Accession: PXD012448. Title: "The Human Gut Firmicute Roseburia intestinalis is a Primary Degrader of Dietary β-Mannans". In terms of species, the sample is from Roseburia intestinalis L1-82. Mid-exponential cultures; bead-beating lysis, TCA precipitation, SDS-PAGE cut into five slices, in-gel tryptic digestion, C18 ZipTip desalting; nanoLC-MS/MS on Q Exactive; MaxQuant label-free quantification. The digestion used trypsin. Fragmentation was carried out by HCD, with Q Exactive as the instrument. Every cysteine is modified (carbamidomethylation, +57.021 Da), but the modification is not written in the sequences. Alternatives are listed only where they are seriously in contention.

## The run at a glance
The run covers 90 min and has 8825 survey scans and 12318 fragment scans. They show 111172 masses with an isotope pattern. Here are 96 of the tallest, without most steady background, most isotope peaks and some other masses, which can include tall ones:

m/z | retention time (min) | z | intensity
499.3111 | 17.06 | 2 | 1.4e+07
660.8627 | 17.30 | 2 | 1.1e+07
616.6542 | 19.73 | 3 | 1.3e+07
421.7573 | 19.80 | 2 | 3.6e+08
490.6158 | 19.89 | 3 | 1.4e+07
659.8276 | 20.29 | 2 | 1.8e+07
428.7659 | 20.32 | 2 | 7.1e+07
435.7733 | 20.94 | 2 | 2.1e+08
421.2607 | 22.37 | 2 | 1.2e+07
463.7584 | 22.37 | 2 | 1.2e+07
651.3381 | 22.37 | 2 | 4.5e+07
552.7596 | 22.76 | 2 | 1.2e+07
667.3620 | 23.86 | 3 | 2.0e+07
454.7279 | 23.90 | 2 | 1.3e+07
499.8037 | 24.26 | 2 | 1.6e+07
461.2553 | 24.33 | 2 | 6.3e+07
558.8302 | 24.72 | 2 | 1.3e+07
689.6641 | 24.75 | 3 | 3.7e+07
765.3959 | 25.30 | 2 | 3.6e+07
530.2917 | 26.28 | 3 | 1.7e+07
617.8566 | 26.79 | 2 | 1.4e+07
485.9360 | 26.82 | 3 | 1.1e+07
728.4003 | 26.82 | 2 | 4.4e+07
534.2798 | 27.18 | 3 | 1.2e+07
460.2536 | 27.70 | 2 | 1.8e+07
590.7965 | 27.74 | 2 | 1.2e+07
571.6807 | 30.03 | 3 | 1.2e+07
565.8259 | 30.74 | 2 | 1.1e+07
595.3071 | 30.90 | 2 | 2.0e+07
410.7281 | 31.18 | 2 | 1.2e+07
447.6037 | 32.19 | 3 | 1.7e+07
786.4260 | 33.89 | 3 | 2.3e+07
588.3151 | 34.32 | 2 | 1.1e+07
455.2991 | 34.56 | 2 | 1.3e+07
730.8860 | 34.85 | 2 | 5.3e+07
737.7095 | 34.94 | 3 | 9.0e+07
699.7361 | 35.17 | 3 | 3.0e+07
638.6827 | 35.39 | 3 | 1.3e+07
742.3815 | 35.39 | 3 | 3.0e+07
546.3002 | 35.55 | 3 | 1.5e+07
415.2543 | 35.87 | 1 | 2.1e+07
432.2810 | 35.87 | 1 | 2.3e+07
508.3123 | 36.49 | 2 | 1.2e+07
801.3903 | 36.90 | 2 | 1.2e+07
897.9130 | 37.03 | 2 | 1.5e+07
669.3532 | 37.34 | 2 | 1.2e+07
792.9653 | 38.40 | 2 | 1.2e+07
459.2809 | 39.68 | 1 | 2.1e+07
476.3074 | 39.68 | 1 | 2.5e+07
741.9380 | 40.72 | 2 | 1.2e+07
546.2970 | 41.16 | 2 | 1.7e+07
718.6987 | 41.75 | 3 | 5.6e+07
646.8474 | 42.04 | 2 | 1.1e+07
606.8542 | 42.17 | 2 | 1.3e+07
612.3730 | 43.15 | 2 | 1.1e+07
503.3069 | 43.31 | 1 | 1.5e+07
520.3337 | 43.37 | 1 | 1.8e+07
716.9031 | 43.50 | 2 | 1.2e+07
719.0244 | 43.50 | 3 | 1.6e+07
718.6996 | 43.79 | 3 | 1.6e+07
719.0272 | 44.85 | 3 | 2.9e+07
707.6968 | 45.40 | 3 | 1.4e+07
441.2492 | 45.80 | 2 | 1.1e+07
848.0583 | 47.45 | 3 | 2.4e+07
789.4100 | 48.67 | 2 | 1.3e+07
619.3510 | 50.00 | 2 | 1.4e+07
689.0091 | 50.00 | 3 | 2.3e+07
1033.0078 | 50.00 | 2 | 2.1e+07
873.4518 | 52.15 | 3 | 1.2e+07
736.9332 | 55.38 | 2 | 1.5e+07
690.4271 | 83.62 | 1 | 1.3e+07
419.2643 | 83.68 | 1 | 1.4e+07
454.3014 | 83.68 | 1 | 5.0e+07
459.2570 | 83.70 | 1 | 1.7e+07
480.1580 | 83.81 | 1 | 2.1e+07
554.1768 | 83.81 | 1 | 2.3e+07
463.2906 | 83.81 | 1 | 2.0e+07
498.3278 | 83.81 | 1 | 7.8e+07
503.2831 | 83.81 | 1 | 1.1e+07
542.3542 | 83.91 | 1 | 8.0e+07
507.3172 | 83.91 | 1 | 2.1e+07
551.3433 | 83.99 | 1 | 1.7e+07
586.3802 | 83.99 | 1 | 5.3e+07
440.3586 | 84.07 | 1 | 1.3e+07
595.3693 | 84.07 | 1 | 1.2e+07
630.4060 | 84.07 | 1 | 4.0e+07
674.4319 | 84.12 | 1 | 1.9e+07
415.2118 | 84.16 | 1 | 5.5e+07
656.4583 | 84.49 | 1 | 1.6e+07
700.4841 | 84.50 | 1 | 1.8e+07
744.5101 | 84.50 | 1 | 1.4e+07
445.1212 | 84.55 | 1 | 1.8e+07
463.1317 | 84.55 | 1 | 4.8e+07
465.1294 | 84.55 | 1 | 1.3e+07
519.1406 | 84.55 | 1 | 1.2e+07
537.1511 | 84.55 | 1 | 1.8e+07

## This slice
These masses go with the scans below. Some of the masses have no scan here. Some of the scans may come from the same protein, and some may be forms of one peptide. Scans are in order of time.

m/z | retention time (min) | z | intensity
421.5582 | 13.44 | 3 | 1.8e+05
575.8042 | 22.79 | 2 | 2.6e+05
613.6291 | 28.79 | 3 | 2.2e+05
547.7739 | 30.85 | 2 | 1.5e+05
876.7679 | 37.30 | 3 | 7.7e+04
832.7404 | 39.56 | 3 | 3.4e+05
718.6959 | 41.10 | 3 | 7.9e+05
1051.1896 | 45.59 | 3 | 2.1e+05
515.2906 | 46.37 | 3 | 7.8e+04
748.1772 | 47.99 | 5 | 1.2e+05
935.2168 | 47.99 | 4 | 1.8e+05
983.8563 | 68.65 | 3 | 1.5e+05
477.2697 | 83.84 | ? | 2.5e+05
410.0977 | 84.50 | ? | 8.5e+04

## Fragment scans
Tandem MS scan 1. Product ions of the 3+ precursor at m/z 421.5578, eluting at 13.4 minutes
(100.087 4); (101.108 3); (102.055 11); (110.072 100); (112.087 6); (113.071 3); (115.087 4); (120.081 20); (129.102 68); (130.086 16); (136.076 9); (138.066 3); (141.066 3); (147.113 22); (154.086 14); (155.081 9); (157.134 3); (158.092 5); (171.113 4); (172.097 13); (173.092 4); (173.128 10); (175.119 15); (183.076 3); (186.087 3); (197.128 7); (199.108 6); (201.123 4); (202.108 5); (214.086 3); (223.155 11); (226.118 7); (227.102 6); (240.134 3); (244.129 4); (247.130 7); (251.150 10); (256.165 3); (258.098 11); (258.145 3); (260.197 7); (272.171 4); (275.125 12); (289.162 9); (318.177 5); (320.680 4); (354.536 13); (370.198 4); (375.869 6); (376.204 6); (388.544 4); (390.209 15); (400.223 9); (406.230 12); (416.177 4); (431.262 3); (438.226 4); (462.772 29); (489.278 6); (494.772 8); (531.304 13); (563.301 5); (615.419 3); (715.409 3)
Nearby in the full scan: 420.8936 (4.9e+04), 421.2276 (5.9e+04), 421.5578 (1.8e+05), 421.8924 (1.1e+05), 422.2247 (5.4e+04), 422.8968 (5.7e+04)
Matched peaks:
- y1, 175.119
- y2, 272.171
- y8 2+, 438.226
- y9 2+, 494.772
- y10 2+, 563.301
- y10 3+, 375.869
- b2, 275.125
- b2 2+, 138.066
- y1-NH3, 158.092
- y8-CH4SO 2+, 406.230
- y9-CH4SO 2+, 462.772
- y10-CH4SO 2+, 531.304
- b3-H2O, 370.198
- a2, 247.130
- prec-CH4SO 3+, 400.223
- immonium H, 110.072
- immonium R-NH3, 112.087
- y10 3+ iso1, 376.204
Putative peptide: HHLAGTAM(ox)RPR
Posterior probability: 0.60
From: Large ribosomal subunit protein uL18 (rplR, C7GCY8), if the peptide is right

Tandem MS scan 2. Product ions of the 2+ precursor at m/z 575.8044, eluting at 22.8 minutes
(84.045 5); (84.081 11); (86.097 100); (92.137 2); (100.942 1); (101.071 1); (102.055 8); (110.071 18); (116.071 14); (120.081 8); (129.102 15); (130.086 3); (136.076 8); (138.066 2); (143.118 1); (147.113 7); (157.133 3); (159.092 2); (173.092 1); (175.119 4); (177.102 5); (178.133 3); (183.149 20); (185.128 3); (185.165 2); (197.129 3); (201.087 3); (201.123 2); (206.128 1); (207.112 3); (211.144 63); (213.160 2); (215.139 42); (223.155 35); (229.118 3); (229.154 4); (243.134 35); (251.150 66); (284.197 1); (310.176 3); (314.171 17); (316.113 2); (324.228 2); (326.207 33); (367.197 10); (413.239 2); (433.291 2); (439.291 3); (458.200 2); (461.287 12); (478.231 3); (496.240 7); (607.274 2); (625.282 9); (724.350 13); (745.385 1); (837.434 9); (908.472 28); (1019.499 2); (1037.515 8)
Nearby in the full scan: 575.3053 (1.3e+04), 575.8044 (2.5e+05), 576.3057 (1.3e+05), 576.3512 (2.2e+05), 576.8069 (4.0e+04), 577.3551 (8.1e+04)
Matched peaks:
- y1, 147.113
- y2, 310.176
- y3, 367.197
- y4, 496.240
- y5, 625.282
- y6, 724.350
- y7, 837.434
- y8, 908.472
- y9, 1037.515
- b2, 243.134
- b3, 314.171
- y1-H2O, 129.102
- y1-NH3, 130.086
- y4-H2O, 478.231
- y5-H2O, 607.274
- y9-H2O, 1019.499
- a2, 215.139
- int. AL-CO, 157.133
- int. EA-CO, 173.092
- int. AL, 185.128
- int. LV-CO, 185.165
- int. EA, 201.087
- int. VE-CO, 201.123
- int. LV, 213.160
- int. VE, 229.118
- int. ALV, 284.197
- int. EEG, 316.113
- int. EALV, 413.239
- immonium E-H2O, 84.045
- immonium K-NH3, 84.081
- immonium L/I, 86.097
- immonium E, 102.055
- immonium Y, 136.076
Putative peptide: IEALVEEGYK
Posterior probability: 0.99
From: Subtilin biosynthesis sensor protein SpaK (ROSINTL182_05308, C7G5Z9)

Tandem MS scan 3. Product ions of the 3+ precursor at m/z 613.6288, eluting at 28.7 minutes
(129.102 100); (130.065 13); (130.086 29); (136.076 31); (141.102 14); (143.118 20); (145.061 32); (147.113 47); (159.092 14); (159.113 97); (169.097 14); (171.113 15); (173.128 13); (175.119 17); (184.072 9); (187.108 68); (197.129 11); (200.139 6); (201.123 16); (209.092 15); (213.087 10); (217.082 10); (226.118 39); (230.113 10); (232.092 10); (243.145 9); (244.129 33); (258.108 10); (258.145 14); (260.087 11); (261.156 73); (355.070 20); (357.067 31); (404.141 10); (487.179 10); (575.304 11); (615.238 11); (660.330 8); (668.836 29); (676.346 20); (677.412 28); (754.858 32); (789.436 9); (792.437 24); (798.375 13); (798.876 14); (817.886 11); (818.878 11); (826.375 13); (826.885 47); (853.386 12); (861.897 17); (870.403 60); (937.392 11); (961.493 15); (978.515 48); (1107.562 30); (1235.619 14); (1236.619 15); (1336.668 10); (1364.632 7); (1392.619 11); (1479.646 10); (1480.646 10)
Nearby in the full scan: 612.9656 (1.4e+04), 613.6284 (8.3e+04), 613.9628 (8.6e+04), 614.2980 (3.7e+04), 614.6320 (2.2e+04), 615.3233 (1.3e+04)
Matched peaks:
- y1, 147.113
- y2, 261.156
- y5, 677.412
- y6, 792.437
- y7, 978.515
- y8, 1107.562
- y9, 1235.619
- y10, 1336.668
- y10 2+, 668.836
- y12 2+, 754.858
- y13 2+, 798.375
- y14 2+, 826.885
- y15 2+, 870.403
- b2, 187.108
- b3, 244.129
- y1-H2O, 129.102
- y1-NH3, 130.086
- y2-H2O, 243.145
- y7-NH3, 961.493
- y14-H2O 2+, 817.886
- y15-NH3 2+, 861.897
- b2-H2O, 169.097
- b3-H2O, 226.118
- a2, 159.113
- int. SG, 145.061
- int. DT, 217.082
- int. TQ, 230.113
- int. SGS, 232.092
- int. QE, 258.108
- int. SGD, 260.087
- immonium W, 159.092
- y13 2+ iso1, 798.876
- y9 iso1, 1236.619
Putative peptide: VSGSGDTQEWDRFLNK
Posterior probability: 0.99
From: Subtilin biosynthesis sensor protein SpaK (ROSINTL182_05308, C7G5Z9)

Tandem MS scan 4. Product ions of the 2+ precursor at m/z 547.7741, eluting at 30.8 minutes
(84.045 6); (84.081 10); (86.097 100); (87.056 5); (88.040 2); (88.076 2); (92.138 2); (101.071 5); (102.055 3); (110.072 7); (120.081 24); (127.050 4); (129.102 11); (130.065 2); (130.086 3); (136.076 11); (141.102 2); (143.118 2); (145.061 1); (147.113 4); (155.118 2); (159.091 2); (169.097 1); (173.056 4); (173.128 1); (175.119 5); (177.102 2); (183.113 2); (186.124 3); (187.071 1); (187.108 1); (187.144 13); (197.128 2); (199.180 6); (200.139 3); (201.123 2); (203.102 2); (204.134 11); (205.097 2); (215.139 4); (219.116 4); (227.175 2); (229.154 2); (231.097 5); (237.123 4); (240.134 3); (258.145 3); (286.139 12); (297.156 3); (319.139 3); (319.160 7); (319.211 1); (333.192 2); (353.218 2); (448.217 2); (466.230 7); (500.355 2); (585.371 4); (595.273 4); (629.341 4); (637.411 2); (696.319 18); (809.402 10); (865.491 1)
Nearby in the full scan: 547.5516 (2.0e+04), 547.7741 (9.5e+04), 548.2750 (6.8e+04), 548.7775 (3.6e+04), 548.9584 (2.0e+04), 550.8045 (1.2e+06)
Matched peaks:
- y1, 147.113
- y2, 204.134
- y3, 319.160
- y4, 466.230
- y5, 595.273
- y6, 696.319
- y7, 809.402
- b2, 173.056
- b3, 286.139
- y1-H2O, 129.102
- y1-NH3, 130.086
- y2-H2O, 186.124
- y2-NH3, 187.108
- y4-H2O, 448.217
- a2, 145.061
- a3, 258.145
- int. IT-CO, 187.144
- int. IT-H2O, 197.128
- int. II-CO, 199.180
- int. TE-CO, 203.102
- int. IT, 215.139
- int. II, 227.175
- int. TE, 231.097
- immonium E-H2O, 84.045
- immonium K-NH3, 84.081
- immonium L/I, 86.097
- immonium D, 88.040
- immonium E, 102.055
- immonium F, 120.081
Putative peptide: GDIITEFDGK
Posterior probability: 0.99
From: Serine protease Do-like HtrA (htrA_1, C7G770)

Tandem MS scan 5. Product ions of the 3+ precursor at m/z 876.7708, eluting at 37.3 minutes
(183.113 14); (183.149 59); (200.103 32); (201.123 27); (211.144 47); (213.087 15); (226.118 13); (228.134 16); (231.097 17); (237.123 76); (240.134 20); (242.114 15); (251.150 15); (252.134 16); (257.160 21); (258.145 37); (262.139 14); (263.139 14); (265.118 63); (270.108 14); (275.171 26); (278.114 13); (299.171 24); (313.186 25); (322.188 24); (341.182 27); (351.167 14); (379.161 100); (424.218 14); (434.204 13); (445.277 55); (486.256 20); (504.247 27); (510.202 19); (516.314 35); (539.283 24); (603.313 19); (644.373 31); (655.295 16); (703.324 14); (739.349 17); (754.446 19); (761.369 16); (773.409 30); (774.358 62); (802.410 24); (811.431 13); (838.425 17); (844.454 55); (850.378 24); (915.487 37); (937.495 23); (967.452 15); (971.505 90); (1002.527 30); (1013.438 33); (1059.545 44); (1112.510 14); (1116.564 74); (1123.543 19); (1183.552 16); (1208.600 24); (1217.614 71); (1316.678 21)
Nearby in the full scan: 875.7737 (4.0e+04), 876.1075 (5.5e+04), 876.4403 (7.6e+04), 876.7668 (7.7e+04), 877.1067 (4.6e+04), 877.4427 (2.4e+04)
Matched peaks:
- y2, 275.171
- y4, 445.277
- y5, 516.314
- y6, 644.373
- y7, 773.409
- y8, 844.454
- y9, 915.487
- y10, 1002.527
- y11, 1059.545
- y12, 1116.564
- y13, 1217.614
- y14, 1316.678
- b2, 265.118
- b3, 379.161
- b4, 510.202
- b8, 850.378
- b9, 1013.438
- b10, 1112.510
- b11, 1183.552
- y2-H2O, 257.160
- y2-NH3, 258.145
- a2, 237.123
- a3, 351.167
- int. VT-H2O, 183.113
- int. AQ, 200.103
- int. VT, 201.123
- int. QV, 228.134
- int. PSG, 242.114
- int. VY, 263.139
- int. YN, 278.114
- int. VAQ, 299.171
- int. PSGV, 341.182
- int. PSGVY, 504.247
- int. PSGVYV, 603.313
Putative peptide: TYNMPSGVYVAQVTGGSAAEQAGIQK picked at isotope +1
Posterior probability: 0.99
From: Serine protease Do-like HtrA (htrA_1, C7G770)

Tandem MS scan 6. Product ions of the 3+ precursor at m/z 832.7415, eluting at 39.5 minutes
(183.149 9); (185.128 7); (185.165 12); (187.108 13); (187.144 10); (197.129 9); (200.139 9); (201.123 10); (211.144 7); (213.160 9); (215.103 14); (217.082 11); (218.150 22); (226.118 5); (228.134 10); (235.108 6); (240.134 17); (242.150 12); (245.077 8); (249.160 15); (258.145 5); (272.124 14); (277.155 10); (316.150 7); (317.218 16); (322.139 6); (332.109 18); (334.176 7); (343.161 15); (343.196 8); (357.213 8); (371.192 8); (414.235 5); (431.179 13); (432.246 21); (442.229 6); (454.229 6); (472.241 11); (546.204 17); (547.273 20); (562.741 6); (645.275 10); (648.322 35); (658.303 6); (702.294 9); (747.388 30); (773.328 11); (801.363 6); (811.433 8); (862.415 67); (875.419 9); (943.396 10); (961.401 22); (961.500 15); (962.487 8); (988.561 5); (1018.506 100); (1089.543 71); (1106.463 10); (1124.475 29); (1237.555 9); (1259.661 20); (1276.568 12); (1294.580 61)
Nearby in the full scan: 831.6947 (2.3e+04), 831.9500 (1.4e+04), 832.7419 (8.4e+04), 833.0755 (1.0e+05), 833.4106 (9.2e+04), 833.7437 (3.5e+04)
Matched peaks:
- y2, 218.150
- y3, 317.218
- y4, 432.246
- y5, 547.273
- y6, 648.322
- y7, 747.388
- y8, 862.415
- y10, 1018.506
- y11, 1089.543
- b2, 258.145
- b3, 357.213
- b4, 472.241
- b10, 1124.475
- b10 2+, 562.741
- b11, 1237.555
- b12, 1294.580
- b17 2+, 875.419
- y2-H2O, 200.139
- y2-NH3, 201.123
- y4-H2O, 414.235
- y6-NH3 2+, 316.150
- b2-H2O, 240.134
- b4-H2O, 454.229
- b9-H2O, 943.396
- b10-H2O, 1106.463
- b12-H2O, 1276.568
- int. IA, 185.128
- int. VD-CO, 187.108
- int. VD, 215.103
- int. ES, 217.082
- int. AGV, 228.134
- int. AY, 235.108
- int. GIA, 242.150
- int. DE, 245.077
- int. YL-CO, 249.160
- int. GVD, 272.124
- int. YL, 277.155
- int. SAY, 322.139
- int. DES, 332.109
- int. YLG, 334.176
- int. AGVD, 343.161
- int. KVD, 343.196
- int. GVDV, 371.192
- int. VDES, 431.179
Putative peptide: EKVDESDSAYLGIAGVDVTDDVAK
Posterior probability: 0.99
From: Serine protease Do-like HtrA (htrA_1, C7G770)

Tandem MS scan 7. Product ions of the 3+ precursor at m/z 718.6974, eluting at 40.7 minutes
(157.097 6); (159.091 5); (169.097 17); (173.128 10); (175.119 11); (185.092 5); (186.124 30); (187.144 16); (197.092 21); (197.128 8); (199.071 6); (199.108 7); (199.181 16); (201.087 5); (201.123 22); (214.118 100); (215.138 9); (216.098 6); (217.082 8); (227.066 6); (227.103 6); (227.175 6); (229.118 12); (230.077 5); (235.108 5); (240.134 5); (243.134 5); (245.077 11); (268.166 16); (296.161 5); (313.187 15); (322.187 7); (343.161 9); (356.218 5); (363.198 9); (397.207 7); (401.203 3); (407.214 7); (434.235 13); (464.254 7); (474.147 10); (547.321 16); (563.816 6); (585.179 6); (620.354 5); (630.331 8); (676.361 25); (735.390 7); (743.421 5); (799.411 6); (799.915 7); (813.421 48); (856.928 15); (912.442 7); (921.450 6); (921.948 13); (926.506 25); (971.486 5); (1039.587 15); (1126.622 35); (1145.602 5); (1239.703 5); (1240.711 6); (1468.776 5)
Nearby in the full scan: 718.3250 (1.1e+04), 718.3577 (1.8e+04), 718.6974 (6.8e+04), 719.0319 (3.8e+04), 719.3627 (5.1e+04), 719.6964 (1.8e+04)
Matched peaks:
- y1, 175.119
- y7, 630.331
- y8, 743.421
- y10 2+, 464.254
- b2, 201.123
- b4, 401.203
- y9-NH3, 813.421
- y9-NH3 2+, 407.214
- a2, 173.128
Putative peptide: SLAEIEEVEPEPSLGNGGLGR picked at isotope +1
Posterior probability: 0.75
From: Alpha-1,4 glucan phosphorylase (malP_2, A0A173TDU6), if the peptide is right

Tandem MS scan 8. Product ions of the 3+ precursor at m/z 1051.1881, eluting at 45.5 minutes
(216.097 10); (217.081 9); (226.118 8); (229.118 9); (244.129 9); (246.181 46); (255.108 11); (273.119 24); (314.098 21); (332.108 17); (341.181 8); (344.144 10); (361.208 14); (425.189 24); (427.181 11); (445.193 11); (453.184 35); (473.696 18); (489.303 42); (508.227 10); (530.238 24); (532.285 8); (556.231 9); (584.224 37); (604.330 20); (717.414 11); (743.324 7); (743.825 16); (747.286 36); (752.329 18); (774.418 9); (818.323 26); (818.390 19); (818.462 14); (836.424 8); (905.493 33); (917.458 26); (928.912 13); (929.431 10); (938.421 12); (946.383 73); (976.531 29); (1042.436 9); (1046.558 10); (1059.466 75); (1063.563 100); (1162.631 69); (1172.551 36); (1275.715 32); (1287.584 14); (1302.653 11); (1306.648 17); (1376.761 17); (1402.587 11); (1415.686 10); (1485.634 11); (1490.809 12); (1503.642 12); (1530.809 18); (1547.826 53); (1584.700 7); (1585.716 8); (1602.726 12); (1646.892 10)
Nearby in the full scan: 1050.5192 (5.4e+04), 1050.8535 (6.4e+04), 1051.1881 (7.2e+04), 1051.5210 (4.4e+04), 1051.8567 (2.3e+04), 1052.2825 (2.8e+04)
Matched peaks:
- y2, 246.181
- y3, 361.208
- y4, 489.303
- y5, 604.330
- y6, 717.414
- y7, 818.462
- y8, 905.493
- y9, 976.531
- y10, 1063.563
- y10 2+, 532.285
- y11, 1162.631
- y12, 1275.715
- y13, 1376.761
- y14, 1490.809
- y15, 1547.826
- y15 2+, 774.418
- y16, 1646.892
- b4, 453.184
- b5, 584.224
- b6, 747.286
- b7, 818.323
- b8, 946.383
- b8 2+, 473.696
- b9, 1059.466
- b9 2+, 530.238
- b10, 1172.551
- b11, 1287.584
- b13, 1503.642
- b13 2+, 752.329
- b14, 1602.726
- y15-NH3, 1530.809
- b9-NH3, 1042.436
- b13-H2O, 1485.634
- b13-H2O 2+, 743.324
- b14-H2O, 1584.700
- b17-H2O 2+, 928.912
- a4, 425.189
- a5, 556.231
- int. NT, 216.097
- int. DT, 217.081
- int. ID, 229.118
- int. DK, 244.129
- int. GNT-H2O, 255.108
- int. GNT, 273.119
- int. DDT-H2O, 314.098
- int. DDT, 332.108
- int. IDD, 344.144
- int. IDDT, 445.193
- b13-H2O 2+ iso1, 743.825
- b14-H2O iso1, 1585.716
Putative peptide: SNNHMYAQIIDDTVGNTLVSASTLDKDVK picked at isotope +2
Posterior probability: 0.99
From: Large ribosomal subunit protein uL18 (rplR, C7GCY8)

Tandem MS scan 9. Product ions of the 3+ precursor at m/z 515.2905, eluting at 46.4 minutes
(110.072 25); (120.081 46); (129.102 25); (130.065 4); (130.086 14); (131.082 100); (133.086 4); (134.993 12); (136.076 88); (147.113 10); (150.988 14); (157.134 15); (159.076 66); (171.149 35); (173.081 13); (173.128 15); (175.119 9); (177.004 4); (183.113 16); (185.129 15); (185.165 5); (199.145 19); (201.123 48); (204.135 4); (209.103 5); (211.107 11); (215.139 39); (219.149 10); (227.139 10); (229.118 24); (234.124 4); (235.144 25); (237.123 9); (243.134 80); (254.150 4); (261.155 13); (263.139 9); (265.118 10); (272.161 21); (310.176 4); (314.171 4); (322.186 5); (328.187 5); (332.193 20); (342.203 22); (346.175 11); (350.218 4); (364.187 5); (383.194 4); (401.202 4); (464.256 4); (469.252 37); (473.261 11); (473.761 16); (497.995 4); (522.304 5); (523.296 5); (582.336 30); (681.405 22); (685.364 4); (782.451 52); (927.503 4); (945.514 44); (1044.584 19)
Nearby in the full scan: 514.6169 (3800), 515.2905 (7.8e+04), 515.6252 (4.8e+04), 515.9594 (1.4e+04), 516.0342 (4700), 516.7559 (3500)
Matched peaks:
- y1, 147.113
- y2, 204.135
- y3, 261.155
- y3 2+, 131.082
- y4, 332.193
- y5, 469.252
- y6, 582.336
- y7, 681.405
- y8, 782.451
- y9, 945.514
- y9 2+, 473.261
- y10, 1044.584
- b2, 159.076
- b3, 272.161
- b4, 401.202
- y1-H2O, 129.102
- y1-NH3, 130.086
- y9-H2O, 927.503
- y9-H2O 2+, 464.256
- b3-H2O, 254.150
- b4-H2O, 383.194
- int. AL-CO, 157.134
- int. VV-CO, 171.149
- int. TV-CO, 173.128
- int. TV-H2O, 183.113
- int. AL, 185.129
- int. VV, 199.145
- int. TV, 201.123
- int. HA, 209.103
- int. EV-H2O, 211.107
- int. LE-CO, 215.139
- int. EV, 229.118
- int. VY-CO, 235.144
- int. YT-CO, 237.123
- int. LE, 243.134
- int. VY, 263.139
- int. YT, 265.118
- int. EVV-H2O, 310.176
- int. ALE, 314.171
- int. LHA, 322.186
- int. EVV, 328.187
- int. LEV, 342.203
- int. VYT-H2O, 346.175
- int. VLH, 350.218
- int. VYT, 364.187
- immonium H, 110.072
- immonium Y, 136.076
Putative peptide: SALEVVYTVLHAGGK
Posterior probability: 0.99
From: DNA gyrase subunit B (gyrB, C7GCK2)

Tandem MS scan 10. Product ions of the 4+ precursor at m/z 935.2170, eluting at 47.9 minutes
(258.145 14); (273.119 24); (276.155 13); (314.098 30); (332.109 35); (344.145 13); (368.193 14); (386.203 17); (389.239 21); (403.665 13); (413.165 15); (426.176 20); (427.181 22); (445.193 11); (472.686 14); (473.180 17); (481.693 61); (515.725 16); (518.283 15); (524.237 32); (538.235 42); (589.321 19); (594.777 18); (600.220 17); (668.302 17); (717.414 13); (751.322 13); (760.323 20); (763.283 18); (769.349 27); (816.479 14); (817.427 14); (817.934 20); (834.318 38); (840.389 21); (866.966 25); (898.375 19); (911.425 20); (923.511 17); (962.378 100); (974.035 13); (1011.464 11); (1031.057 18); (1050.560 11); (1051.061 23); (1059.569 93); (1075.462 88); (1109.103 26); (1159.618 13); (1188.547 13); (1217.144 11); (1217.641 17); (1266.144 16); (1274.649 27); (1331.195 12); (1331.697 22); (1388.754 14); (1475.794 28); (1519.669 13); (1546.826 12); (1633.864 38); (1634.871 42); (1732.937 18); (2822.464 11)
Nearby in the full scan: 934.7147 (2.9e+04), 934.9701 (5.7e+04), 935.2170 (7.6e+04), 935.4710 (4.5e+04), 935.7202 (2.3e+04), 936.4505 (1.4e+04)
Matched peaks:
- y2, 276.155
- y3, 389.239
- y4, 518.283
- y5, 589.321
- y6, 717.414
- y7, 816.479
- y12, 1388.754
- y13, 1475.794
- y14, 1546.826
- y15, 1633.864
- y16, 1732.937
- y16 2+, 866.966
- y17 2+, 923.511
- y18 2+, 974.035
- y19 2+, 1031.057
- y20 2+, 1059.569
- y21 2+, 1109.103
- y22 2+, 1159.618
- y23 2+, 1217.144
- y24 2+, 1274.649
- y25 2+, 1331.195
- b5, 600.220
- b6, 763.283
- b7, 834.318
- b8, 962.378
- b8 2+, 481.693
- b9, 1075.462
- b9 2+, 538.235
- b10, 1188.547
- b10 2+, 594.777
- b13 2+, 760.323
- y2-H2O, 258.145
- y20-H2O 2+, 1050.560
- y20-NH3 2+, 1051.061
- y24-NH3 2+, 1266.144
- b8-CH4SO, 898.375
- b8-H2O 2+, 472.686
- b8-NH3 2+, 473.180
- b9-CH4SO, 1011.464
- b13-H2O 2+, 751.322
- int. GNT, 273.119
- int. DDT-H2O, 314.098
- int. DDT, 332.109
- int. IDD, 344.145
- int. GNTL, 386.203
- int. IDDT, 445.193
- y23 2+ iso1, 1217.641
- y25 2+ iso1, 1331.697
- y15 iso1, 1634.871
Putative peptide: SNNHM(ox)YAQIIDDTVGNTLVSASTLDKDVKAELEK picked at isotope +2
Posterior probability: 0.98
From: Large ribosomal subunit protein uL18 (rplR, C7GCY8)

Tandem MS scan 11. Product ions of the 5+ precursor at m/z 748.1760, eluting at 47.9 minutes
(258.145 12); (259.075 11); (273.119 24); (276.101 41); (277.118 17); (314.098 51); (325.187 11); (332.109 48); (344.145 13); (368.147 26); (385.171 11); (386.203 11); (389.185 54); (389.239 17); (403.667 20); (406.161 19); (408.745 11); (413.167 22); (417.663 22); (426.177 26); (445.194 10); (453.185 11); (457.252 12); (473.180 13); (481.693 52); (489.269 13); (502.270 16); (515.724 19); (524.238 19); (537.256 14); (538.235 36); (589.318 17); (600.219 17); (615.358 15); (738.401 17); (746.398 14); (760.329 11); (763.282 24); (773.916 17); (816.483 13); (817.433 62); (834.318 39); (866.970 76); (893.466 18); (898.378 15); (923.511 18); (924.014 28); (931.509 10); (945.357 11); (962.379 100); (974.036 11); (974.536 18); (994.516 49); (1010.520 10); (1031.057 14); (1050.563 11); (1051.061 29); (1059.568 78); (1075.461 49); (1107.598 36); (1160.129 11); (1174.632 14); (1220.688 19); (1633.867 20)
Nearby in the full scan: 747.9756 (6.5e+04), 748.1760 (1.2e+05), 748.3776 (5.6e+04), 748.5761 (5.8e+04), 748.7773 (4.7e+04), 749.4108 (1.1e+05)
Matched peaks:
- y3, 389.239
- y5, 589.318
- y7, 816.483
- y7 2+, 408.745
- y8, 931.509
- y10, 1174.632
- y13 2+, 738.401
- y14 2+, 773.916
- y15, 1633.867
- y15 2+, 817.433
- y16 2+, 866.970
- y17 2+, 923.511
- y18 2+, 974.036
- y19 2+, 1031.057
- y20 2+, 1059.568
- b4, 453.185
- b5, 600.219
- b6, 763.282
- b7, 834.318
- b7 2+, 417.663
- b8, 962.379
- b8 2+, 481.693
- b9, 1075.461
- b9 2+, 538.235
- b13 2+, 760.329
- y2-H2O, 258.145
- y8-H2O 2+, 457.252
- y20-H2O 2+, 1050.563
- y20-NH3 2+, 1051.061
- b8-CH4SO, 898.378
- b8-NH3, 945.357
- b8-NH3 2+, 473.180
- int. GNT, 273.119
- int. DDT-H2O, 314.098
- int. DDT, 332.109
- int. IDD, 344.145
- int. GNTL, 386.203
- int. IDDT, 445.194
- y17 2+ iso1, 924.014
- y18 2+ iso1, 974.536
Putative peptide: SNNHM(ox)YAQIIDDTVGNTLVSASTLDKDVKAELEK picked at isotope +1
Posterior probability: 0.99
From: Large ribosomal subunit protein uL18 (rplR, C7GCY8)

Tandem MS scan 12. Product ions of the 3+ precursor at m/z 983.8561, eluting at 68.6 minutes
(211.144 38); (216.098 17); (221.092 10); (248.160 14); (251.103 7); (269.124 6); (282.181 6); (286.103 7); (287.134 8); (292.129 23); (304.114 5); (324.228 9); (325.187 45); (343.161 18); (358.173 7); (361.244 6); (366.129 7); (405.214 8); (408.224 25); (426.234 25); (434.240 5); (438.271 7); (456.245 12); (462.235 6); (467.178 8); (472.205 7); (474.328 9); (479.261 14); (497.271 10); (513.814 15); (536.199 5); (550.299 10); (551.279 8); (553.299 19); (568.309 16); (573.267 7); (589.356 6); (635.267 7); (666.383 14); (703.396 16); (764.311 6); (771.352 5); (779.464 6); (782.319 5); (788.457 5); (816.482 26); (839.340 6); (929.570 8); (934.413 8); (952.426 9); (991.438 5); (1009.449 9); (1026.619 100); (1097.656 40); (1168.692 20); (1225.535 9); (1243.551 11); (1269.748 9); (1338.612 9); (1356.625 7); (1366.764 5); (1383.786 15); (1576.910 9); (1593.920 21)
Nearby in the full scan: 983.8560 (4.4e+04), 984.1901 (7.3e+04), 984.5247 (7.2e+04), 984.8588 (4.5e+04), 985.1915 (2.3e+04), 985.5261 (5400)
Matched peaks:
- y2, 248.160
- y3, 361.244
- y4, 474.328
- y5, 589.356
- y6, 703.396
- y7, 816.482
- y8, 929.570
- y9, 1026.619
- y9 2+, 513.814
- y10, 1097.656
- y11, 1168.692
- y12, 1269.748
- y13, 1383.786
- y15, 1593.920
- b2, 251.103
- b3, 366.129
- b4, 467.178
- b7, 782.319
- b8, 839.340
- b9, 952.426
- b10, 1009.449
- b12, 1243.551
- b13, 1356.625
- y13-NH3, 1366.764
- y15-H2O 2+, 788.457
- b5-H2O, 536.199
- b6-H2O, 635.267
- b7-H2O, 764.311
- b9-H2O, 934.413
- b10-H2O, 991.438
- b12-H2O, 1225.535
- b13-H2O, 1338.612
- int. IP, 211.144
- int. NT, 216.098
- int. GY, 221.092
- int. NTA-H2O, 269.124
- int. AIP, 282.181
- int. SDT-H2O, 286.103
- int. NTA, 287.134
- int. GYA, 292.129
- int. SDT, 304.114
- int. IPI, 324.228
- int. PIN, 325.187
- int. IND, 343.161
- int. NTAA, 358.173
- int. IGYA, 405.214
- int. PINT, 426.234
- int. IPIN, 438.271
- int. IIND, 456.245
- int. PINTA, 497.271
- int. PIIND, 553.299
- int. PINTAA, 568.309
- int. PIINDL, 666.383
Putative peptide: YSDTSVEGIGYAIPINTAAPIINDLITK
Posterior probability: 0.99
From: Serine protease Do-like HtrA (htrA_1, C7G770)

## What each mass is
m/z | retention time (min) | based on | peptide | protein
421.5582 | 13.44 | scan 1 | HHLAGTAM(ox)RPR (uncertain) | rplR, if the peptide is right
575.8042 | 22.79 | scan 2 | IEALVEEGYK | Subtilin biosynthesis sensor protein SpaK (C7G5Z9)
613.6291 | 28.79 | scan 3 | VSGSGDTQEWDRFLNK | Subtilin biosynthesis sensor protein SpaK (C7G5Z9)
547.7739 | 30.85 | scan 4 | GDIITEFDGK | Serine protease Do-like HtrA (C7G770)
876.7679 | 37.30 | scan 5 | TYNMPSGVYVAQVTGGSAAEQAGIQK picked at isotope +1 | Serine protease Do-like HtrA (C7G770)
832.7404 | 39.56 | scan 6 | EKVDESDSAYLGIAGVDVTDDVAK | Serine protease Do-like HtrA (C7G770)
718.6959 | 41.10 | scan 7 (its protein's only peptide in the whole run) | SLAEIEEVEPEPSLGNGGLGR picked at isotope +1 (uncertain) | Alpha-1,4 glucan phosphorylase (A0A173TDU6), if the peptide is right (rests on one peptide)
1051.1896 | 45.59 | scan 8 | SNNHMYAQIIDDTVGNTLVSASTLDKDVK picked at isotope +2 | rplR
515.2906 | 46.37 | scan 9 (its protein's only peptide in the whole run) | SALEVVYTVLHAGGK | gyrB (rests on one peptide)
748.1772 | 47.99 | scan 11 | SNNHM(ox)YAQIIDDTVGNTLVSASTLDKDVKAELEK picked at isotope +1 | rplR
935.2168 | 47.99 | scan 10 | SNNHM(ox)YAQIIDDTVGNTLVSASTLDKDVKAELEK picked at isotope +2 | rplR
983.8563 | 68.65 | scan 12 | YSDTSVEGIGYAIPINTAAPIINDLITK | Serine protease Do-like HtrA (C7G770)
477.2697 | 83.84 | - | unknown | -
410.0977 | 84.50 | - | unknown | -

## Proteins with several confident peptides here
- Scans 2 and 3: 2 peptides of Subtilin biosynthesis sensor protein SpaK (ROSINTL182_05308, C7G5Z9). These scans cover residues 107-116 and 175-190 of its 190 residues.
- Scans 4, 5, 6 and 12: 4 peptides of Serine protease Do-like HtrA (htrA_1, C7G770). These scans cover residues 379-466 of its 512 residues.
- Scans 8, 10 and 11: 2 peptides of Large ribosomal subunit protein uL18 (rplR, C7GCY8). These scans cover residues 36-69 of its 122 residues. Scan 1 may belong here too.